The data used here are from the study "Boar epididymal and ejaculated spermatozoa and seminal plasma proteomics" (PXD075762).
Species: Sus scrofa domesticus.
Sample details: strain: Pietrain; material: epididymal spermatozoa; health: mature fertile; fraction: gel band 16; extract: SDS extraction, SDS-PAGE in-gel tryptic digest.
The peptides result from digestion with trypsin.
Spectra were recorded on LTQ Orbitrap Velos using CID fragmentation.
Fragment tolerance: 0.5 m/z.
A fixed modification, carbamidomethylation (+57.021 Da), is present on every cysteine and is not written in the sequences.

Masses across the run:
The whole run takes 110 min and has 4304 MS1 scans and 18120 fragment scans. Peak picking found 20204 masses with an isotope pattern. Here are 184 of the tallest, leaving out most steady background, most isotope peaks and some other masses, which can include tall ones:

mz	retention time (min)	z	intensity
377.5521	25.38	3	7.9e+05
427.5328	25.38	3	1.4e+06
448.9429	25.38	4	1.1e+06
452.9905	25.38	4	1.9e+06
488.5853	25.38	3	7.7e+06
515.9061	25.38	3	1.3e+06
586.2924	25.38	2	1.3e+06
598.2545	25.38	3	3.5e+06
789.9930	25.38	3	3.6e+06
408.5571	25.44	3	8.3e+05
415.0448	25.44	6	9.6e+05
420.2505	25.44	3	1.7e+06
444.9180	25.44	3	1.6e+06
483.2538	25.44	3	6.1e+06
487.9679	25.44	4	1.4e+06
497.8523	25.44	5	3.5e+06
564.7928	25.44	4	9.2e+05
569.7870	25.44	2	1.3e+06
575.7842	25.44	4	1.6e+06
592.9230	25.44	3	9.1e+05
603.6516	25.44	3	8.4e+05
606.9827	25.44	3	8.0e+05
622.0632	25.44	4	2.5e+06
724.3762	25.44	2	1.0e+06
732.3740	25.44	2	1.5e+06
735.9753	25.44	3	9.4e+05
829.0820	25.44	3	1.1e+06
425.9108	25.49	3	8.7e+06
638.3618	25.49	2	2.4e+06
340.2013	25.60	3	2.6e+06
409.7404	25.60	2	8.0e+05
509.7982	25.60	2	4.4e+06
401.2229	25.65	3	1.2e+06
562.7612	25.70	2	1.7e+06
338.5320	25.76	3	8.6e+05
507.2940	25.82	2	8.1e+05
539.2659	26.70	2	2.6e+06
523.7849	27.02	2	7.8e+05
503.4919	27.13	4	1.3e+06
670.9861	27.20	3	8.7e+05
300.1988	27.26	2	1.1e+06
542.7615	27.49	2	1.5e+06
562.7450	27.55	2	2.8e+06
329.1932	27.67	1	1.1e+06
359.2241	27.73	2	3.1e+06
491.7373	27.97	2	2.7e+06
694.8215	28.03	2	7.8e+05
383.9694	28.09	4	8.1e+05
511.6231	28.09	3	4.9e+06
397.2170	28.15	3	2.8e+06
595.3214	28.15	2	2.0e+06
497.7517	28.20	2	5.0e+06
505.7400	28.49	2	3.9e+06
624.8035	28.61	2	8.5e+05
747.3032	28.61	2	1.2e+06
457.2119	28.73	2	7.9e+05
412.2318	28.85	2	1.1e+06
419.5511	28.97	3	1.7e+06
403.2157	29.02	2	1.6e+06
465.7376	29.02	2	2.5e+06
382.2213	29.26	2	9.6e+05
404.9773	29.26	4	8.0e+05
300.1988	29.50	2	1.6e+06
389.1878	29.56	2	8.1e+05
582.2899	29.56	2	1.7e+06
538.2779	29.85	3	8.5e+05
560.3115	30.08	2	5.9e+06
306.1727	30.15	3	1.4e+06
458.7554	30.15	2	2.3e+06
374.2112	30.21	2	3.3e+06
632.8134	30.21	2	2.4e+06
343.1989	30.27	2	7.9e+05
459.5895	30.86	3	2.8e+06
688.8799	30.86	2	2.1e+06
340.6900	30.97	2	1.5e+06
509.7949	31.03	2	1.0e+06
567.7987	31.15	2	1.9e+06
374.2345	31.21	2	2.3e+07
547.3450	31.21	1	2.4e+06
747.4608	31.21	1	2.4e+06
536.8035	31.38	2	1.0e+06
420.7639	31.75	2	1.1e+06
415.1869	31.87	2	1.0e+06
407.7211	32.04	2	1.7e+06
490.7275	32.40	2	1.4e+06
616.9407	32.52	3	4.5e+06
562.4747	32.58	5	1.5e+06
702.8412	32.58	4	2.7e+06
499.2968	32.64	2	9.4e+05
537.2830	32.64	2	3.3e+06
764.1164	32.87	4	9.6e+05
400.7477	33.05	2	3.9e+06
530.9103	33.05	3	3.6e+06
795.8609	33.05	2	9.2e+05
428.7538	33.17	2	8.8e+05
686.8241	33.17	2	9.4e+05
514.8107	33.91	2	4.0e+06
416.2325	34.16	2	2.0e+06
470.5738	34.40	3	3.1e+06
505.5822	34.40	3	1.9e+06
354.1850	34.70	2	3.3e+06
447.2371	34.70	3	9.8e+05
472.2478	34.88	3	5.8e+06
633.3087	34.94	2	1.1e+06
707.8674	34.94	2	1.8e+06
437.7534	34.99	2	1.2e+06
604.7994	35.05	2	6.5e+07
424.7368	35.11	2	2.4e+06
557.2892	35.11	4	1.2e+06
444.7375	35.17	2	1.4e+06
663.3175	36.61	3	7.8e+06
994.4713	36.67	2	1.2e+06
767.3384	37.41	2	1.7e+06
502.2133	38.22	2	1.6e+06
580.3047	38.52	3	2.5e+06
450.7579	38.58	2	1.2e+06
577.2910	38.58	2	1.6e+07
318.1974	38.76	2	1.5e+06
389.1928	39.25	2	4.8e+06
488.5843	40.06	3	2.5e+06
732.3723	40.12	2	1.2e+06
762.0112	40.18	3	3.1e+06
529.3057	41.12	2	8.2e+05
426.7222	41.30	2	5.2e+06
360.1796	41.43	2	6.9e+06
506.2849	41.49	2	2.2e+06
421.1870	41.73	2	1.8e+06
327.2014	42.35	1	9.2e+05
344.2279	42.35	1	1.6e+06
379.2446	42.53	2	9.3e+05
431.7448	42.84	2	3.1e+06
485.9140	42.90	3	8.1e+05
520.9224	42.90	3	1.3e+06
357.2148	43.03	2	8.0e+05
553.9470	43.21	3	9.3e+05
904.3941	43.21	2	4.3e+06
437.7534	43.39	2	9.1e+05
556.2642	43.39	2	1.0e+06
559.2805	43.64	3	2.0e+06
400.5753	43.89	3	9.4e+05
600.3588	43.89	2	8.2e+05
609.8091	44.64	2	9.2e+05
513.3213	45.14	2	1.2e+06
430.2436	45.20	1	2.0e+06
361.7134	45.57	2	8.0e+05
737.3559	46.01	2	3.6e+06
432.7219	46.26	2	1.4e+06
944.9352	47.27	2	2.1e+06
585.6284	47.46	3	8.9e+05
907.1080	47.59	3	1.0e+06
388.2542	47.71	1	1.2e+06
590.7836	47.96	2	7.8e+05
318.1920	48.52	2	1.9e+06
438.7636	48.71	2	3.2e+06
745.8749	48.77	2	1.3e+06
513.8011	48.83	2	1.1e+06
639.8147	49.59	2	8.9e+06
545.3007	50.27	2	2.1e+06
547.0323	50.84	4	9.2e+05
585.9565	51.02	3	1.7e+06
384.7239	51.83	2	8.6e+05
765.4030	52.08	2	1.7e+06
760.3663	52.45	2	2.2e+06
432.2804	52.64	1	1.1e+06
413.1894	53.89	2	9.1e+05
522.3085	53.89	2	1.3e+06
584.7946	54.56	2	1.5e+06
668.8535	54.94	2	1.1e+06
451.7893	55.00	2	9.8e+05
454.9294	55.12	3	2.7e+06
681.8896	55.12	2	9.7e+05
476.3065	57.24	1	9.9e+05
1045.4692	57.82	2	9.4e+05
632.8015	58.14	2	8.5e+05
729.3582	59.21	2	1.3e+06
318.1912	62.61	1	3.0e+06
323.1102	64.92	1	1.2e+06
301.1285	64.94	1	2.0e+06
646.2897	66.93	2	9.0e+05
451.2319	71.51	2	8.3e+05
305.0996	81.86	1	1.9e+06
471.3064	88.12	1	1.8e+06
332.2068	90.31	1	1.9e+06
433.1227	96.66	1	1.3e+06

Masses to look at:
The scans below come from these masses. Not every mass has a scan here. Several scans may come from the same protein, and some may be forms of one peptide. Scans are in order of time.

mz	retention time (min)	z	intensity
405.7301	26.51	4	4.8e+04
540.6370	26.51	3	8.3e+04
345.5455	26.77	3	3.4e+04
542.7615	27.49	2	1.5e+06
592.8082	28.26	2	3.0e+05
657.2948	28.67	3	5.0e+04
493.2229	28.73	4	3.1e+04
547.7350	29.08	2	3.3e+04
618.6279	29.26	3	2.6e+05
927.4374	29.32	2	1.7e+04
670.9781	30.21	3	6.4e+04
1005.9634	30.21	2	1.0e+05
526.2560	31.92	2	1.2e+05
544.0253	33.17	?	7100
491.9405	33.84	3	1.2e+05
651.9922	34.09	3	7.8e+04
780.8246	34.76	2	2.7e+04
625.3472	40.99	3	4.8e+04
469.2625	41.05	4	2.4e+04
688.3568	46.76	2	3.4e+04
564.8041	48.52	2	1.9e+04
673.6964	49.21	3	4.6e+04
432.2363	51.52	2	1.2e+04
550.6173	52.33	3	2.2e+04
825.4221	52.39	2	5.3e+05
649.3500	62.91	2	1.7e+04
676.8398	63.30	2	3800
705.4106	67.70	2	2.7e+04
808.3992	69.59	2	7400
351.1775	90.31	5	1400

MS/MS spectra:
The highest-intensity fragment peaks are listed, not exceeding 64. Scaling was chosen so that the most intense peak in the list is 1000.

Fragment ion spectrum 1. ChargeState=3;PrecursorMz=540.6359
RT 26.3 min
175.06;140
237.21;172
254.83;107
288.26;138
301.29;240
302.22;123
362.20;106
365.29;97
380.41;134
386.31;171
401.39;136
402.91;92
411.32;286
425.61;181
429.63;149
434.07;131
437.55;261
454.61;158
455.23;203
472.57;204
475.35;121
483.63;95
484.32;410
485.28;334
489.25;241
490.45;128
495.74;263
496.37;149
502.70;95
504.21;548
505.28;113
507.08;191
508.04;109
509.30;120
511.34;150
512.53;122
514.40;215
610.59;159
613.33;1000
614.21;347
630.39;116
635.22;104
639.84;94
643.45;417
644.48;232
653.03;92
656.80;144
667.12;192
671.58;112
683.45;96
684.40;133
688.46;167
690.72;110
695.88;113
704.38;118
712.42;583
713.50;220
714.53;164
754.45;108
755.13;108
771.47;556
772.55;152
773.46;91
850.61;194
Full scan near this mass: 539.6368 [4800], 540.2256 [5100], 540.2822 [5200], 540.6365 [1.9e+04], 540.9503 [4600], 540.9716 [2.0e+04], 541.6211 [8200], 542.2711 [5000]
What it could be: {"VIRDEVHQNQILR": 0.99}
Interpreted peaks:
175.06,y1
288.26,y2
401.39,y3
643.45,y5
771.47,y6
386.31,y6(2+)
504.21,y8(2+)
704.38,y11(2+)
484.32,b4
613.33,b5
712.42,b6
489.25,b8(2+)
610.59,b10(2+)
667.12,b11(2+)
511.34,y4-18
614.21,b5 iso1
644.48,y5 iso1
713.50,b6 iso1
772.55,y6 iso1

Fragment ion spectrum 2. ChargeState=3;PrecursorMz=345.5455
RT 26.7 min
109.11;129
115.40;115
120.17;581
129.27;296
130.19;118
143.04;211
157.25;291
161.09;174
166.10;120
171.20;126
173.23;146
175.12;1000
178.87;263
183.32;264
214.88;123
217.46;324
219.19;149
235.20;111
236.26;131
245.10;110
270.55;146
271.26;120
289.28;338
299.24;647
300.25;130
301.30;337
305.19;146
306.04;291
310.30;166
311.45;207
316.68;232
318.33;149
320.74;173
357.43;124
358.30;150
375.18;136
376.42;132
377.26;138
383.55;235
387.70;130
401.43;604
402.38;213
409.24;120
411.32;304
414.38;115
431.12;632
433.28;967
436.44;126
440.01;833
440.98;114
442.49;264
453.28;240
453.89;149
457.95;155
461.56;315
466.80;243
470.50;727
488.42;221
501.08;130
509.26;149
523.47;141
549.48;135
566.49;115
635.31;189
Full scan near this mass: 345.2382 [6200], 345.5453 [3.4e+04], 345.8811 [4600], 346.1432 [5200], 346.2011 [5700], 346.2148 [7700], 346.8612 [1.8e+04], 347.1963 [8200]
What it could be: {"RLSLFSRR": 0.90}
Interpreted peaks:
175.12,y1
383.55,y6(2+)
440.01,y7(2+)
470.50,b4
431.12,b7(2+)
120.17,immonium F

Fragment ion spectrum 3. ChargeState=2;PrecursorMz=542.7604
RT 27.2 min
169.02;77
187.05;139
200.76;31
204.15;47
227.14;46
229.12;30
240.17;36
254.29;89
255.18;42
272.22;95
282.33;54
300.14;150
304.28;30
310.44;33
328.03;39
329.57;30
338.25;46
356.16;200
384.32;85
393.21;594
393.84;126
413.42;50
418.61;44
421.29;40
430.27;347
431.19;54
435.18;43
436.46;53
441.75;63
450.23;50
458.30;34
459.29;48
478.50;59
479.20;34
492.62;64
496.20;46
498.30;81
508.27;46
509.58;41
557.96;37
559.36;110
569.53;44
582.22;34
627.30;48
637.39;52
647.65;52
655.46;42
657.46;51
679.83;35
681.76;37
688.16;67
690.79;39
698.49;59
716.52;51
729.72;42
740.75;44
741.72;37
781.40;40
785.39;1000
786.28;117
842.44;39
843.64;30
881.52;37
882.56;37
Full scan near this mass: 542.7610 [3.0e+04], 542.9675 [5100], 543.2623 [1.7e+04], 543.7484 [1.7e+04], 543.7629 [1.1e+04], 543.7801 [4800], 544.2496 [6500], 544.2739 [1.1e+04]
What it could be: {"EGIPEEPEKG": 0.99}
Interpreted peaks:
204.15,y2
430.27,y4
559.36,y5
785.39,y7
393.21,y7(2+)
187.05,b2
300.14,b3
384.32,y7-18(2+)
169.02,b2-18
508.27,b5-18
272.22,a3
498.30,a5
627.30,a6
431.19,y4 iso1
786.28,y7 iso1

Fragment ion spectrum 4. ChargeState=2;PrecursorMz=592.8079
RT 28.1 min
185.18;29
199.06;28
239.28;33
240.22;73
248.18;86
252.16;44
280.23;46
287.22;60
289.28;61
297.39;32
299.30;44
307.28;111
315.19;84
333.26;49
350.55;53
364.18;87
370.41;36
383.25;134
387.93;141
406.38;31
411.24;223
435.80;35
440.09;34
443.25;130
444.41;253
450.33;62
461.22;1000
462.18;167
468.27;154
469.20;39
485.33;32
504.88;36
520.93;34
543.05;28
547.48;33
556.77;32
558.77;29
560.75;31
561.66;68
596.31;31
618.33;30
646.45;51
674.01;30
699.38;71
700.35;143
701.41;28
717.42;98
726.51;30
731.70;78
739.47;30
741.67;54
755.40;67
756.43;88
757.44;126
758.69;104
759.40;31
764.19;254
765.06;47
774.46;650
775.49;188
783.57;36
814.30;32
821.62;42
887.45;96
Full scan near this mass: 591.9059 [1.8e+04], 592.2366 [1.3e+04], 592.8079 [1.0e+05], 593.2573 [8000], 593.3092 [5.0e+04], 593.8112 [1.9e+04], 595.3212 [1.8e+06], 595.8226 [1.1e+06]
What it could be: {"(-17.03)-QSVLGQKPGCK": 0.99}
Interpreted peaks:
307.28,y2
364.18,y3
461.22,y4
717.42,y6
774.46,y7
387.93,y7(2+)
887.45,y8
444.41,y8(2+)
199.06,b2
411.24,b4
468.27,b5
596.31,b6
443.25,y4-18
699.38,y6-18
700.35,y6-17
756.43,y7-18
757.44,y7-17
280.23,b3-18
450.33,b5-18
383.25,a4
462.18,y4 iso1
469.20,b5 iso1
701.41,y6-17 iso1
775.49,y7 iso1

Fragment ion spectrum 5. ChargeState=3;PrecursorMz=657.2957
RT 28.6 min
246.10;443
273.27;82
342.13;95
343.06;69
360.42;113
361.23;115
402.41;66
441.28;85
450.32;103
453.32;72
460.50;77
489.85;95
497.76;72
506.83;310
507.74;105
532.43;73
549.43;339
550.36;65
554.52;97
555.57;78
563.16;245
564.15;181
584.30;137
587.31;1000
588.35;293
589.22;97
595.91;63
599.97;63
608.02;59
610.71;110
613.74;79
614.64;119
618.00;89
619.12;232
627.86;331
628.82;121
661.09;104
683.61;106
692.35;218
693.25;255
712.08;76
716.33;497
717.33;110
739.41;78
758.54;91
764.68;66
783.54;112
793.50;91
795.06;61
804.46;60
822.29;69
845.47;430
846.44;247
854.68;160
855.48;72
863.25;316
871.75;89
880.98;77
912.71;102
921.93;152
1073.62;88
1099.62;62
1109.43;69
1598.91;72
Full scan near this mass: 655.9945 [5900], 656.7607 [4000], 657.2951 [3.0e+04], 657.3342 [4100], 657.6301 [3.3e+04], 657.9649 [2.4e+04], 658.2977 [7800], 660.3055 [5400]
What it could be: {"KPM(+15.99)SWHDNLEEPEDAR": 0.98}
Interpreted peaks:
246.10,y2
361.23,y3
587.31,y5
716.33,y6
845.47,y7
614.64,y15(3+)
506.83,b8(2+)
563.16,b9(2+)
627.86,b10(2+)
692.35,b11(2+)
863.25,b14(2+)
497.76,b8-18(2+)
554.52,b9-18(2+)
683.61,b11-18(2+)
588.35,y5 iso1
717.33,y6 iso1
846.44,y7 iso1

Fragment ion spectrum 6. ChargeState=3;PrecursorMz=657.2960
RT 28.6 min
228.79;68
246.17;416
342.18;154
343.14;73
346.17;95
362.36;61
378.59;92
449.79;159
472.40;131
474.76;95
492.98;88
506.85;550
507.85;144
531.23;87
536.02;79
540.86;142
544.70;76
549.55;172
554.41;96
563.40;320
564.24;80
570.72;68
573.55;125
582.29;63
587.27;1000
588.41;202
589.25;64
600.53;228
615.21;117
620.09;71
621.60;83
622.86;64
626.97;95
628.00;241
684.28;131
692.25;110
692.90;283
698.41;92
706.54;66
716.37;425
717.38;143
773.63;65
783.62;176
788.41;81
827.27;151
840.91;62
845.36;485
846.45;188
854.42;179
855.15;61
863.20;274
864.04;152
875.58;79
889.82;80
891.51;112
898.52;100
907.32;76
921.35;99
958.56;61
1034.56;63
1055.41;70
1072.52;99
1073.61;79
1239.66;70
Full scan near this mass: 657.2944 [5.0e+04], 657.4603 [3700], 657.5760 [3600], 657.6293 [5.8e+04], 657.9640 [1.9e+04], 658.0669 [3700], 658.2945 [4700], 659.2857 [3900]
Same precursor as scan 5 and at about the same time. Recurring here: that scan's b9(2+), b10(2+), b11(2+), b14(2+), y2, y5, y6 and y7.
What it could be: {"KPM(+15.99)SWHDNLEEPEDAR": 0.98}
Interpreted peaks:
246.17,y2
587.27,y5
716.37,y6
845.36,y7
958.56,y8
1072.52,y9
582.29,y14(3+)
921.35,y15(2+)
449.79,b7(2+)
506.85,b8(2+)
563.40,b9(2+)
628.00,b10(2+)
692.25,b11(2+)
863.20,b14(2+)
698.41,y6-18
827.27,y7-18
1055.41,y9-17
554.41,b9-18(2+)
898.52,b15(2+) or b7
588.41,y5 iso1
717.38,y6 iso1
846.45,y7 iso1
1073.61,y9 iso1

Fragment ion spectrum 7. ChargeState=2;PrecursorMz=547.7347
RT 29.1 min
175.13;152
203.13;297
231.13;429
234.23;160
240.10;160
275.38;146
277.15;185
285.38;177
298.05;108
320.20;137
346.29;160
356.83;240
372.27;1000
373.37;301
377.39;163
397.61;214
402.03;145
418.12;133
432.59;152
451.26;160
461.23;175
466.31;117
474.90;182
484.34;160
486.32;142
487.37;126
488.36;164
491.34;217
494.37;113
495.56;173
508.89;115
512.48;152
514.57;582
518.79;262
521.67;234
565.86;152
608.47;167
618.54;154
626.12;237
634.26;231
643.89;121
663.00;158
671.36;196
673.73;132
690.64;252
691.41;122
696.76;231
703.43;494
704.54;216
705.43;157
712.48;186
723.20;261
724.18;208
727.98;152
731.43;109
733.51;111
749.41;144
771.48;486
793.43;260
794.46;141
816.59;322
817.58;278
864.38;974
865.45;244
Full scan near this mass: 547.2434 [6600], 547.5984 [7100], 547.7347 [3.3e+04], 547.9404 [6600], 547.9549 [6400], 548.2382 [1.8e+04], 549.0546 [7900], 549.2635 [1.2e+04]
What it could be: {"TEDDFDPGAK": 0.99}
Interpreted peaks:
372.27,y4
634.26,y6
749.41,y7
864.38,y8
231.13,b2
461.23,b4
723.20,b6
203.13,a2
373.37,y4 iso1
865.45,y8 iso1

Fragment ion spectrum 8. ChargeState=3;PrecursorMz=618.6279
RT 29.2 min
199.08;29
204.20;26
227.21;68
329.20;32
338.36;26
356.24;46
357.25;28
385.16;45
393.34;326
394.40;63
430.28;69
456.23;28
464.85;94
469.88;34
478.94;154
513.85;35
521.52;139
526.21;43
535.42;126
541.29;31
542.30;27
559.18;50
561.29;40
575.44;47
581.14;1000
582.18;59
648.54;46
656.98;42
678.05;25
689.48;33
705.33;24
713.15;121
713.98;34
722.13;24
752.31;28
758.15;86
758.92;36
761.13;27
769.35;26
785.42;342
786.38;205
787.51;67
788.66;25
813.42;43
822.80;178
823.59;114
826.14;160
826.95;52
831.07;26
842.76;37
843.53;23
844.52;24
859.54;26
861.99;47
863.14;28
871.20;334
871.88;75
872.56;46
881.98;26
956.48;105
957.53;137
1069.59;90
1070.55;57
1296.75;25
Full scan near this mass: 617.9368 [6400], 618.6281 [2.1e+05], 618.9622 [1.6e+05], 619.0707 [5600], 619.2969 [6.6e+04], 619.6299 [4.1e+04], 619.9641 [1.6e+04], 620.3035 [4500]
Relative to scan 3, the neutral mass is about 769.36 Da heavier. Shared peaks include scan 3's y2, y4, y5, y7 and y7(2+). Shifted by that mass: that scan's b2 to 956.48 (b8 here), b3 to 1069.59 (b9 here).
What it could be: {"IPECNREGIPEEPEKG": 0.99}
Interpreted peaks:
204.20,y2
430.28,y4
559.18,y5
785.42,y7
393.34,y7(2+)
678.05,y12(2+)
758.15,y13(2+)
822.80,y14(2+)
871.20,y15(2+)
581.14,y15(3+)
956.48,b8
478.94,b8(2+)
1069.59,b9
535.42,b9(2+)
648.54,b11(2+)
713.15,b12(2+)
826.14,b14(2+)
541.29,y5-18
786.38,y7 iso1
1070.55,b9 iso1

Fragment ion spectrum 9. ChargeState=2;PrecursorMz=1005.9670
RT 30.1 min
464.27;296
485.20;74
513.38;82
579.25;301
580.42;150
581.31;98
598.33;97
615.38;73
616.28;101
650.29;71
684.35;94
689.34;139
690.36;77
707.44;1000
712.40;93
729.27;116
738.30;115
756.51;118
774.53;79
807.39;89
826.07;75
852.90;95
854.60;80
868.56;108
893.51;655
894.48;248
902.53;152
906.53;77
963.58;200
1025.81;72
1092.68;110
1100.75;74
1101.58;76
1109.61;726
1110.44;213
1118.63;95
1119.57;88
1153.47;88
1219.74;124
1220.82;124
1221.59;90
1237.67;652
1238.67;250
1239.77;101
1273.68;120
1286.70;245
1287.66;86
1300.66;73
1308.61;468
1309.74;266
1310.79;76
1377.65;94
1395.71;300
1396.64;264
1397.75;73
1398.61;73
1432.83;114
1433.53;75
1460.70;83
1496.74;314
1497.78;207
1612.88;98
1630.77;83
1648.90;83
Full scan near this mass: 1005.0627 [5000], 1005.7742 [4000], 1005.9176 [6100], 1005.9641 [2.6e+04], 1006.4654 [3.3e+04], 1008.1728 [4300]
What it could be: {"SLAQDTSAQDTSVQDTSTR": 0.99}
Interpreted peaks:
464.27,y4
579.25,y5
707.44,y6
893.51,y8
1109.61,y10
1237.67,y11
1308.61,y12
1395.71,y13
1496.74,y14
616.28,b6
774.53,b8
902.53,b9
1118.63,b11
1432.83,b14
1648.90,b16
1377.65,y13-18
598.33,b6-18
756.51,b8-18
1100.75,b11-18
1101.58,b11-17
1286.70,b13-18
1630.77,b16-18
689.34,y6-18 or y13-18(2+)
580.42,y5 iso1
894.48,y8 iso1
1110.44,y10 iso1
1238.67,y11 iso1
1309.74,y12 iso1
1396.64,y13 iso1
1497.78,y14 iso1

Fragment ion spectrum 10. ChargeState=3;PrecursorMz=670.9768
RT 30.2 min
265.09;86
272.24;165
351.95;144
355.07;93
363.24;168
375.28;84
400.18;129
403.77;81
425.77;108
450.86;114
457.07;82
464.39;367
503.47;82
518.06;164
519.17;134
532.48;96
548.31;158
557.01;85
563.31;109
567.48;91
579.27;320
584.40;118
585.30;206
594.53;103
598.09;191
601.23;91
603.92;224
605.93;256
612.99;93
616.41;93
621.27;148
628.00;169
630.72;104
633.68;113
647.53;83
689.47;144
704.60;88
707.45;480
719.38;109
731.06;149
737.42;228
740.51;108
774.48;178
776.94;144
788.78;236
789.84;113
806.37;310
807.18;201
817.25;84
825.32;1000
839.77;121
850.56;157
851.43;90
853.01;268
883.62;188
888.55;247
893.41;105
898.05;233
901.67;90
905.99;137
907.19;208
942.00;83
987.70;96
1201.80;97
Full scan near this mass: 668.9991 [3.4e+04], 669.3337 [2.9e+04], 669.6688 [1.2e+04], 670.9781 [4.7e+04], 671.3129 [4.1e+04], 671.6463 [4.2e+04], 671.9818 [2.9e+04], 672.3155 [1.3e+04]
The same neutral mass as scan 9, in a different charge state and at about the same time. Recurring here: that scan's b6, b8, y4, y5, y6 and y8.
What it could be: {"SLAQDTSAQDTSVQDTSTR": 0.99}
Interpreted peaks:
363.24,y3
464.39,y4
579.27,y5
707.45,y6
403.77,y7(2+)
893.41,y8
905.99,y17(2+)
272.24,b3
616.41,b6
774.48,b8
825.32,b16(2+)
594.53,b12-18(2+)
806.37,y7 or y15(2+)

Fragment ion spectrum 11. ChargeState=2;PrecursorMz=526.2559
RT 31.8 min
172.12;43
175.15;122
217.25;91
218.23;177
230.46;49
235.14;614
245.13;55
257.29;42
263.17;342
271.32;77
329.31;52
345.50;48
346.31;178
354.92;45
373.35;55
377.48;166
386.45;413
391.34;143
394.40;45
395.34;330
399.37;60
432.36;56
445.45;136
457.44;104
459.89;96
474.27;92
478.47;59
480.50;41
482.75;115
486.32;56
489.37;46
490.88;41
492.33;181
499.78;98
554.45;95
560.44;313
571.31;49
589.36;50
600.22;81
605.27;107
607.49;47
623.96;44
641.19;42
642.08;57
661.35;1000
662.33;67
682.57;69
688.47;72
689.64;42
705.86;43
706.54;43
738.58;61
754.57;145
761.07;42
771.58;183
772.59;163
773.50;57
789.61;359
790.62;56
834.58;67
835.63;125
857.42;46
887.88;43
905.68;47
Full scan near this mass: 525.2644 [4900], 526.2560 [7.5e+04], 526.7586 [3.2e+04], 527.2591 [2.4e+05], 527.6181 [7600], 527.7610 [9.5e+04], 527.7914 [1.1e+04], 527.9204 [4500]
What it could be: {"DFQTDVQAK": 0.99}
Interpreted peaks:
218.23,y2
346.31,y3
445.45,y4
560.44,y5
661.35,y6
789.61,y7
395.34,y7(2+)
263.17,b2
391.34,b3
492.33,b4
607.49,b5
706.54,b6
834.58,b7
329.31,y3-17
771.58,y7-18
386.45,y7-18(2+)
459.89,y8-18(2+)
245.13,b2-18
373.35,b3-18
474.27,b4-18
589.36,b5-18
688.47,b6-18
235.14,a2
662.33,y6 iso1
689.64,b6-18 iso1
790.62,y7 iso1

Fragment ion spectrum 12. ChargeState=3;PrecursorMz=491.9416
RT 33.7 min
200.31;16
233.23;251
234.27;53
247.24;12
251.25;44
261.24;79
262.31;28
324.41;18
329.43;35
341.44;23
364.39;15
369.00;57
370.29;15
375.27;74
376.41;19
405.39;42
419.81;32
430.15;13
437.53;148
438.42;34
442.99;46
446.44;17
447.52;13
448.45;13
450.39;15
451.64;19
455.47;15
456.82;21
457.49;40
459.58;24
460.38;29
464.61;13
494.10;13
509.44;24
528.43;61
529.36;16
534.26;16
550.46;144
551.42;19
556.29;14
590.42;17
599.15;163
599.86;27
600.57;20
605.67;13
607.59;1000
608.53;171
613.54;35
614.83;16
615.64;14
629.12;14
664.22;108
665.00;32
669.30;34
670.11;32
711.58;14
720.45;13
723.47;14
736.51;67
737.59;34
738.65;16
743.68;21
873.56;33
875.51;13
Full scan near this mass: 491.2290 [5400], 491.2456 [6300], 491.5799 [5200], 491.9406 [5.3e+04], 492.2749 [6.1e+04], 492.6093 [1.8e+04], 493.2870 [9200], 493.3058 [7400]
What it could be: {"FLNLIHHAAQGPR": 0.99}
Interpreted peaks:
329.43,y3
457.49,y4
528.43,y5
736.51,y7
369.00,y7(2+)
873.56,y8
437.53,y8(2+)
550.46,y10(2+)
607.59,y11(2+)
664.22,y12(2+)
261.24,b2
375.27,b3
509.44,b9(2+)
599.15,y11-17(2+)
233.23,a2
460.38,a4
376.41,b3 iso1
529.36,y5 iso1
737.59,y7 iso1

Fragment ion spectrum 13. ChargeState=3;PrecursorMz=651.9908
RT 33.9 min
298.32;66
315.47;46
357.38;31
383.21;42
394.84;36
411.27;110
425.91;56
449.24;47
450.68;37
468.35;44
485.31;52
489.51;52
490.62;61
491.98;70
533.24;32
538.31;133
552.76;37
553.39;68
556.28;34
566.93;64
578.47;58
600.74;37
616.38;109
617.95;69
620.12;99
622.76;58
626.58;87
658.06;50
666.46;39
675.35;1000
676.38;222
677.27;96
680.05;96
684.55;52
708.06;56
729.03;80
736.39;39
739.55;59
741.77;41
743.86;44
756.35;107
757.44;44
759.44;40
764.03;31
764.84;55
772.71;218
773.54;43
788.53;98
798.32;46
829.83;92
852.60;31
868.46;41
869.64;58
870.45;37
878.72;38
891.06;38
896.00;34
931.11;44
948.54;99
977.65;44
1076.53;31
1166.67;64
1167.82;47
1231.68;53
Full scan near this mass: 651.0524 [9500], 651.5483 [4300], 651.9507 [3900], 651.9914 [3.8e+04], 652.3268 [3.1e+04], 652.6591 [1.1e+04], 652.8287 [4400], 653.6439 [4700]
Compared with scan 4, the neutral mass is about 769.35 Da heavier. Shared peaks include that scan's b5. Moved by the same mass, divided by the ion's charge: scan 4's y2 to 1076.53 (y8 here), y7(2+) to 772.71 (y13(2+) here).
What it could be: {"(-17.03)-QSVLGQKPGCKIPECNR": 0.99}
Interpreted peaks:
449.24,y3
675.35,y5
788.53,y6
1076.53,y8
772.71,y13(2+)
298.32,b3
468.35,b5
1166.67,b11
411.27,b4 or b8(2+)
680.05,y11(2+) or b13-18(2+)
676.38,y5 iso1
1167.82,b11 iso1

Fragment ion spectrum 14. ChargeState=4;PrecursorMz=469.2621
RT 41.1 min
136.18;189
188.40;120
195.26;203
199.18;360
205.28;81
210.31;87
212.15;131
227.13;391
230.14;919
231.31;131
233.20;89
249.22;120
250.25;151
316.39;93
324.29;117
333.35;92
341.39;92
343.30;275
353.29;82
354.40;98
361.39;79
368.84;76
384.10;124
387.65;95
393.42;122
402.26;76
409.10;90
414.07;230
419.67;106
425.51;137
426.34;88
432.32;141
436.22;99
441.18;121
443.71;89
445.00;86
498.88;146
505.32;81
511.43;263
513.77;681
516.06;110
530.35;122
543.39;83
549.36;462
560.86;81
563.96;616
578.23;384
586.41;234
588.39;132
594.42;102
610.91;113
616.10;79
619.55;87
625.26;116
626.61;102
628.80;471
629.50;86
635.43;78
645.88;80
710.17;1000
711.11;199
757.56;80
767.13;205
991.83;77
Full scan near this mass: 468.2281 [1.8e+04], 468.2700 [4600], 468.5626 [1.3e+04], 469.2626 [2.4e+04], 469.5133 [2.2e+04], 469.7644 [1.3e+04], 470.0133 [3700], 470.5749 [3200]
What it could be: {"TQILYTQYHVNPLRK": 0.95}
Interpreted peaks:
432.32,y7(2+)
513.77,y8(2+)
578.23,y9(2+)
628.80,y10(2+)
710.17,y11(2+)
549.36,y13(3+)
230.14,b2
343.30,b3
757.56,y12-18(2+)
212.15,b2-18
619.55,b5 or y10-18(2+)
136.18,immonium Y

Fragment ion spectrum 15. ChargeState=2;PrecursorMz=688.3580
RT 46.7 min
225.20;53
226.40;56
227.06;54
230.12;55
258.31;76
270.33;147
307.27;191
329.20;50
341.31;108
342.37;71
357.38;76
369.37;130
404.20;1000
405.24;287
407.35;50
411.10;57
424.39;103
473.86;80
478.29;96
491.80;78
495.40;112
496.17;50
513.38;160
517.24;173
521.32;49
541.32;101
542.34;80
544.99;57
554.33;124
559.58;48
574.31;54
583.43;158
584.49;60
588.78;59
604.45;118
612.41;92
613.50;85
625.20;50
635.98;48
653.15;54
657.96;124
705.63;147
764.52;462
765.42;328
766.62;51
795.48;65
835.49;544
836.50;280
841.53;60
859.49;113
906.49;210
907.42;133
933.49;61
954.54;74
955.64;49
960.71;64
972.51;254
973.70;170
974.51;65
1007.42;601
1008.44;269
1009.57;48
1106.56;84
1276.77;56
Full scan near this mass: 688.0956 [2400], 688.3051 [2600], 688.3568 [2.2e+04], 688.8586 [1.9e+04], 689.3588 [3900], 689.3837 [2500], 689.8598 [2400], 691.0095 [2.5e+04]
What it could be: {"VGLVTAACSLPCK": 0.99}
Interpreted peaks:
307.27,y2
404.20,y3
517.24,y4
604.45,y5
764.52,y6
835.49,y7
906.49,y8
1007.42,y9
1106.56,y10
1276.77,y12
270.33,b3
369.37,b4
541.32,b6
612.41,b7
859.49,b9
972.51,b10
495.40,y9-18(2+)
841.53,b9-18
954.54,b10-18
341.31,a4
513.38,a6
405.24,y3 iso1
836.50,y7 iso1
907.42,y8 iso1
955.64,b10-18 iso1
973.70,b10 iso1
1008.44,y9 iso1

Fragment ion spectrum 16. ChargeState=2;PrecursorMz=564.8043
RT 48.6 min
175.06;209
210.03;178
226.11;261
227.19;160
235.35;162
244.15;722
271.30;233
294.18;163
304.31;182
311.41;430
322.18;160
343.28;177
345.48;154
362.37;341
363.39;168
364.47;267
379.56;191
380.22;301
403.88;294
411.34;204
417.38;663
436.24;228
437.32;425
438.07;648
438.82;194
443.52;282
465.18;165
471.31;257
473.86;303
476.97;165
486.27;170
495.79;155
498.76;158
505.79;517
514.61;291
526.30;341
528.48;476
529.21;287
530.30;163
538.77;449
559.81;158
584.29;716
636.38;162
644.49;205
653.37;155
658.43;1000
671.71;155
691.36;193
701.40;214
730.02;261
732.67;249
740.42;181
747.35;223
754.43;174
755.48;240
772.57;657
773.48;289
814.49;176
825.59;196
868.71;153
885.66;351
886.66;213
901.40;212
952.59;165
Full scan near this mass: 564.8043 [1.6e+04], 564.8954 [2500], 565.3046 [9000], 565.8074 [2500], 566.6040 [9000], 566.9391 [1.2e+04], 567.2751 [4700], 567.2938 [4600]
What it could be: {"DQLNLQLER": 0.99}
Interpreted peaks:
175.06,y1
304.31,y2
417.38,y3
658.43,y5
772.57,y6
885.66,y7
443.52,y7(2+)
244.15,b2
471.31,b4
584.29,b5
825.59,b7
755.48,y6-17
226.11,b2-18
773.48,y6 iso1
886.66,y7 iso1

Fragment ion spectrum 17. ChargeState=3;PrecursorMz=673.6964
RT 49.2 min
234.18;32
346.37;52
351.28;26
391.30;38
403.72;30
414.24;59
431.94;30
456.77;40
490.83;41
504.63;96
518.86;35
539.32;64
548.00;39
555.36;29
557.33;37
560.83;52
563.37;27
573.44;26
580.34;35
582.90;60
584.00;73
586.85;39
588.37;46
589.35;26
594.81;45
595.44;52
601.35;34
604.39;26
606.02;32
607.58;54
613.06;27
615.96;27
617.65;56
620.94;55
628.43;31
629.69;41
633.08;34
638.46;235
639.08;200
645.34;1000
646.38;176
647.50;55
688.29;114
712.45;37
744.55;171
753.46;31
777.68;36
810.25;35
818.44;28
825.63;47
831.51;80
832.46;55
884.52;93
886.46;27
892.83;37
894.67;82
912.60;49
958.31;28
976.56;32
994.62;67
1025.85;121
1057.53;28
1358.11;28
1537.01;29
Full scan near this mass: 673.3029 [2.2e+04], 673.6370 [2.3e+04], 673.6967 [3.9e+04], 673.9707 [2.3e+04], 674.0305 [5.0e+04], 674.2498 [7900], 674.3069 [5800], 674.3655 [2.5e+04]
What it could be: {"AAVKVNELSLYSVPEGQSK": 0.99}
Interpreted peaks:
234.18,y2
645.34,y6
744.55,y7
831.51,y8
994.62,y9
712.45,b7
912.60,b9
456.77,b9(2+)
1025.85,b10
638.46,b12(2+)
688.29,b13(2+)
628.43,y6-17
976.56,y9-18
894.67,b9-18
504.63,b10-18(2+)
884.52,b17-18(2+)
646.38,y6 iso1
832.46,y8 iso1

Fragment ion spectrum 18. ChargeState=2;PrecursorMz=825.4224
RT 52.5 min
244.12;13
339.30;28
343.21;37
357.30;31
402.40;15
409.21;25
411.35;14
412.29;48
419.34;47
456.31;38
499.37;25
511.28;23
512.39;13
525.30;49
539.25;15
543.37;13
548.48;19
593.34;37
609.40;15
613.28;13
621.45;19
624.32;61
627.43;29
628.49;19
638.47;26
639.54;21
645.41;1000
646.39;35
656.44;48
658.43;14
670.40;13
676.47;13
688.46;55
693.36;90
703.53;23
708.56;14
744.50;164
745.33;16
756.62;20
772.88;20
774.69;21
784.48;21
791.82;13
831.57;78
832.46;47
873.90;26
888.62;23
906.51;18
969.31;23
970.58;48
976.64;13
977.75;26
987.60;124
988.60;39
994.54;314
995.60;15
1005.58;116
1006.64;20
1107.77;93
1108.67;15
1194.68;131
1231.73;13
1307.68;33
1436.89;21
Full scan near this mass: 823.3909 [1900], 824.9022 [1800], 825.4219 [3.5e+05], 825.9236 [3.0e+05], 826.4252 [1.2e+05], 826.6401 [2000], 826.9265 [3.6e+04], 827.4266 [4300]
Compared with scan 17, this peptide measures about 369.24 Da lighter. Shared peaks include scan 17's y6, y7, y8 and y9. Moved by the same mass: scan 17's b7 to 343.21 (b3 here), b9 to 543.37 (b5 here), b10 to 656.44 (b6 here).
What it could be: {"VNELSLYSVPEGQSK": 0.99}
Interpreted peaks:
419.34,y4
645.41,y6
744.50,y7
831.57,y8
994.54,y9
1107.77,y10
1194.68,y11
1307.68,y12
1436.89,y13
343.21,b3
456.31,b4
543.37,b5
656.44,b6
906.51,b8
1005.58,b9
1231.73,b11
627.43,y6-18
525.30,b5-18
638.47,b6-18
888.62,b8-18
987.60,b9-18
646.39,y6 iso1
745.33,y7 iso1
832.46,y8 iso1
995.60,y9 iso1
1006.64,b9 iso1
1108.67,y10 iso1

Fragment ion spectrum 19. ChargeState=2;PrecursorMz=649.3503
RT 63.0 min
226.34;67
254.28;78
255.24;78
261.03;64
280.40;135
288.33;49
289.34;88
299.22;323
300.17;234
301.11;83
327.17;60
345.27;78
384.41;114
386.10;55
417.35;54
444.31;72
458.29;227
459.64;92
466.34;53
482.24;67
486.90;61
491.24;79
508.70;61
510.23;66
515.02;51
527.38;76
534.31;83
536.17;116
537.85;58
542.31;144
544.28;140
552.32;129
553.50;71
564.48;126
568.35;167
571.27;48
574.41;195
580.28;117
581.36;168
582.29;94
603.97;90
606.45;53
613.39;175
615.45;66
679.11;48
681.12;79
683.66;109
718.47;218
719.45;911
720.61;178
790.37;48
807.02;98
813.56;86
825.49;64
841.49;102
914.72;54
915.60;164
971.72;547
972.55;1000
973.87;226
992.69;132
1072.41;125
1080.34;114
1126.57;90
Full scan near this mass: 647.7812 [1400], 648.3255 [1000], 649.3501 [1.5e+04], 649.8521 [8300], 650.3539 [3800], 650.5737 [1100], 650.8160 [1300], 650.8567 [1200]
What it could be: {"YYGPVPYGLIR": 0.98}
Interpreted peaks:
288.33,y2
458.29,y4
718.47,y6
914.72,y8
971.72,y9
327.17,b2
580.28,b5
299.22,a2
384.41,b3 or y3-17

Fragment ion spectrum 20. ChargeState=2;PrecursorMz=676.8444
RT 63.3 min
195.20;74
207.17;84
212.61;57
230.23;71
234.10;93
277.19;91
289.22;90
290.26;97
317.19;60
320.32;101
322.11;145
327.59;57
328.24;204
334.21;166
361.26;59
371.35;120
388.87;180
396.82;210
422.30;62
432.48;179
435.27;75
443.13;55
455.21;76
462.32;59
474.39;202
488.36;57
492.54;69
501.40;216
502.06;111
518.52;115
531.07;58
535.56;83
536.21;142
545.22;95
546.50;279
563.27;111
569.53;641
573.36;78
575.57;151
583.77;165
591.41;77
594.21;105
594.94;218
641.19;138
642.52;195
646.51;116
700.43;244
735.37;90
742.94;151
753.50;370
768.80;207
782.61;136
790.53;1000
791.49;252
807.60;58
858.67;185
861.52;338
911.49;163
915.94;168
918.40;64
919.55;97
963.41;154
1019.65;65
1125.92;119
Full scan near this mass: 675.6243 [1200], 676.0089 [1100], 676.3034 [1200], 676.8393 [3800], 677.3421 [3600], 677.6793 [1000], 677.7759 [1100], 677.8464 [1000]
What it could be: {"WFTGAPFGVQSR": 0.90}
Interpreted peaks:
546.50,y5
790.53,y7
861.52,y8
918.40,y9
1019.65,y10
583.77,y11(2+)
334.21,b2
435.27,b3
563.27,b5
807.60,b7
963.41,b9
422.30,y8-18(2+)
317.19,b2-17
474.39,b4-18
545.22,b5-18
791.49,y7 iso1

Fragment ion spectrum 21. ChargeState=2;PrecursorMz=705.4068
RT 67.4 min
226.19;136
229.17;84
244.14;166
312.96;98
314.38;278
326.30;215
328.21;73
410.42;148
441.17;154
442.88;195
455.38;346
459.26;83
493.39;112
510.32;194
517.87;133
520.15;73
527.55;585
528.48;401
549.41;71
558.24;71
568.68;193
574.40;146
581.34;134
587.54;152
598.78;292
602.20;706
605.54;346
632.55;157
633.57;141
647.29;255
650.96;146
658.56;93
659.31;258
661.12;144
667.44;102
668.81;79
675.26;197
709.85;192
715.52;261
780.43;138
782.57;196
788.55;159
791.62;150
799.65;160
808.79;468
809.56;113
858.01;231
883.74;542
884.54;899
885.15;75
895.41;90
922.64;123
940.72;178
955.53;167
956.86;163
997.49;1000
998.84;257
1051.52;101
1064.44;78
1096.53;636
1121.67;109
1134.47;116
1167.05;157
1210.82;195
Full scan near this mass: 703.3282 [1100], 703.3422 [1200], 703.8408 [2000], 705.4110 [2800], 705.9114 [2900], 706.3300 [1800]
What it could be: {"SLLVNPALFPNPK": 0.90}
Interpreted peaks:
244.14,y2
455.38,y4
602.20,y5
715.52,y6
883.74,y8
997.49,y9
1096.53,y10
605.54,y11(2+)
314.38,b3
527.55,b5
808.79,b8
955.53,b9
226.19,y2-18
510.32,b5-17
791.62,b8-17

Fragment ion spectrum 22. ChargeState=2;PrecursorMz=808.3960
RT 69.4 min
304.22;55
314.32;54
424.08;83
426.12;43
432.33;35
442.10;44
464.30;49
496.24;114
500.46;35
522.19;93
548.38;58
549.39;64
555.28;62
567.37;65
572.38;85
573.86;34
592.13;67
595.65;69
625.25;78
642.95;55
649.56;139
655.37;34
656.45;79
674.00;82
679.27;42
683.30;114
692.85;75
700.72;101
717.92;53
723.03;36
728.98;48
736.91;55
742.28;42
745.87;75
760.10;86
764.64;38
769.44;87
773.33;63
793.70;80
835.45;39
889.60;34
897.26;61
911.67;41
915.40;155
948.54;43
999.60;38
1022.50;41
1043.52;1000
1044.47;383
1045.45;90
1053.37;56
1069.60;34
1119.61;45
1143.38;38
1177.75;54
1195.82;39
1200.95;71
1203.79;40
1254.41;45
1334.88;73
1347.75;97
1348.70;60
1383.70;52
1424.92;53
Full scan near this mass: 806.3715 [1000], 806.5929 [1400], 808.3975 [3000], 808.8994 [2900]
What it could be: unknown

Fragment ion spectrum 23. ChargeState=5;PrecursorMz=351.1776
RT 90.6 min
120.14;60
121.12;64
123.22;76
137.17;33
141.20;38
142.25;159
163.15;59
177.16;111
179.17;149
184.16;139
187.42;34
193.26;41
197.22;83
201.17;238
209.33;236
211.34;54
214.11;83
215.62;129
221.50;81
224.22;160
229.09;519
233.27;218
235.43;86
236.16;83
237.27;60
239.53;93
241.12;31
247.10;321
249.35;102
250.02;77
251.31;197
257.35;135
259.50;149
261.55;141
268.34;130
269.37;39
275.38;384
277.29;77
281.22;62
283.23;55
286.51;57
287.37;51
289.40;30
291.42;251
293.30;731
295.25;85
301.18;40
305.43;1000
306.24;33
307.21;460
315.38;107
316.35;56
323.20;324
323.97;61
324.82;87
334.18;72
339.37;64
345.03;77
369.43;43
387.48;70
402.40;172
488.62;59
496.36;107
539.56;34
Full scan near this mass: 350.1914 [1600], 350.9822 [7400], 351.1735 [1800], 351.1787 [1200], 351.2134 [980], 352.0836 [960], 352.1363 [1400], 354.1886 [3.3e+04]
What it could be: unassigned

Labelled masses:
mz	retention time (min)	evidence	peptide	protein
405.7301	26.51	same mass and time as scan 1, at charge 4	VIRDEVHQNQILR	Family with sequence similarity 183 member A (A0A8D1UYS6)
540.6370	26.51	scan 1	VIRDEVHQNQILR	Family with sequence similarity 183 member A (A0A8D1UYS6)
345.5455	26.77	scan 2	RLSLFSRR	TEX54
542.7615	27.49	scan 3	EGIPEEPEKG	TEX54
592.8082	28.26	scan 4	(-17.03)-QSVLGQKPGCK	TEX54
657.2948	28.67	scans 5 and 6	KPM(+15.99)SWHDNLEEPEDAR	Family with sequence similarity 183 member A (A0A8D1UYS6)
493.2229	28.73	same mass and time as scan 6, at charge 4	KPM(+15.99)SWHDNLEEPEDAR	Family with sequence similarity 183 member A (A0A8D1UYS6)
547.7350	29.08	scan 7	TEDDFDPGAK	Angiotensin-converting enzyme (A0A8D0VCG8)
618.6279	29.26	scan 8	IPECNREGIPEEPEKG	TEX54
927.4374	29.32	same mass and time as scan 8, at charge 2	IPECNREGIPEEPEKG	TEX54
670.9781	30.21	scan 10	SLAQDTSAQDTSVQDTSTR	Angiotensin-converting enzyme (A0A8D0VCG8)
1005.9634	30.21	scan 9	SLAQDTSAQDTSVQDTSTR	Angiotensin-converting enzyme (A0A8D0VCG8)
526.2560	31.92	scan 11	DFQTDVQAK	TEX54
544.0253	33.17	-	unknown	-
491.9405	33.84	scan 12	FLNLIHHAAQGPR	Family with sequence similarity 183 member A (A0A8D1UYS6)
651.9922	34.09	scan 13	(-17.03)-QSVLGQKPGCKIPECNR	TEX54
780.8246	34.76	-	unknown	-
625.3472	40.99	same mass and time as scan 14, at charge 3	TQILYTQYHVNPLRK	Family with sequence similarity 183 member A (A0A8D1UYS6)
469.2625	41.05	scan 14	TQILYTQYHVNPLRK	Family with sequence similarity 183 member A (A0A8D1UYS6)
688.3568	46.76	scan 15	VGLVTAACSLPCK	ISYNA1
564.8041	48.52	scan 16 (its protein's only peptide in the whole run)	DQLNLQLER	CFAP157 (rests on one peptide)
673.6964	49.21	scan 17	AAVKVNELSLYSVPEGQSK	APOO
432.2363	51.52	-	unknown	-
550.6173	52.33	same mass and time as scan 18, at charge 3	VNELSLYSVPEGQSK	APOO
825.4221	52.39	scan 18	VNELSLYSVPEGQSK	APOO
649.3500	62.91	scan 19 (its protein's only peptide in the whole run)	YYGPVPYGLIR	IMMP1L (rests on one peptide)
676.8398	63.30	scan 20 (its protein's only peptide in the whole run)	WFTGAPFGVQSR	Lymphocyte expansion molecule (A0A4X1WAZ6) (rests on one peptide)
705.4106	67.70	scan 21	SLLVNPALFPNPK	TMEM70
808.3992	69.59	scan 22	unknown	-
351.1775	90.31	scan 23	unknown	-

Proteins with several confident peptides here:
- Scans 1, 5, 6, 12 and 14: 4 peptides of Family with sequence similarity 183 member A (A0A8D1UYS6). These scans cover residues 9-21, 30-44 and 51-79 of its 135 residues.
- Scans 2, 3, 4, 8, 11 and 13: 6 peptides of Testis expressed 54 (TEX54, A0A8W4FMD0). These scans cover residues 8-16, 82-89 and 98-124 of its 124 residues.
- Scans 7, 9 and 10: 2 peptides of Angiotensin-converting enzyme (A0A8D0VCG8). These scans cover residues 491-500 and 667-685 of its 752 residues.
- Scans 17 and 18: 2 peptides of MICOS complex subunit (APOO, A0A8D1MC70). These scans cover residues 33-51 of its 198 residues.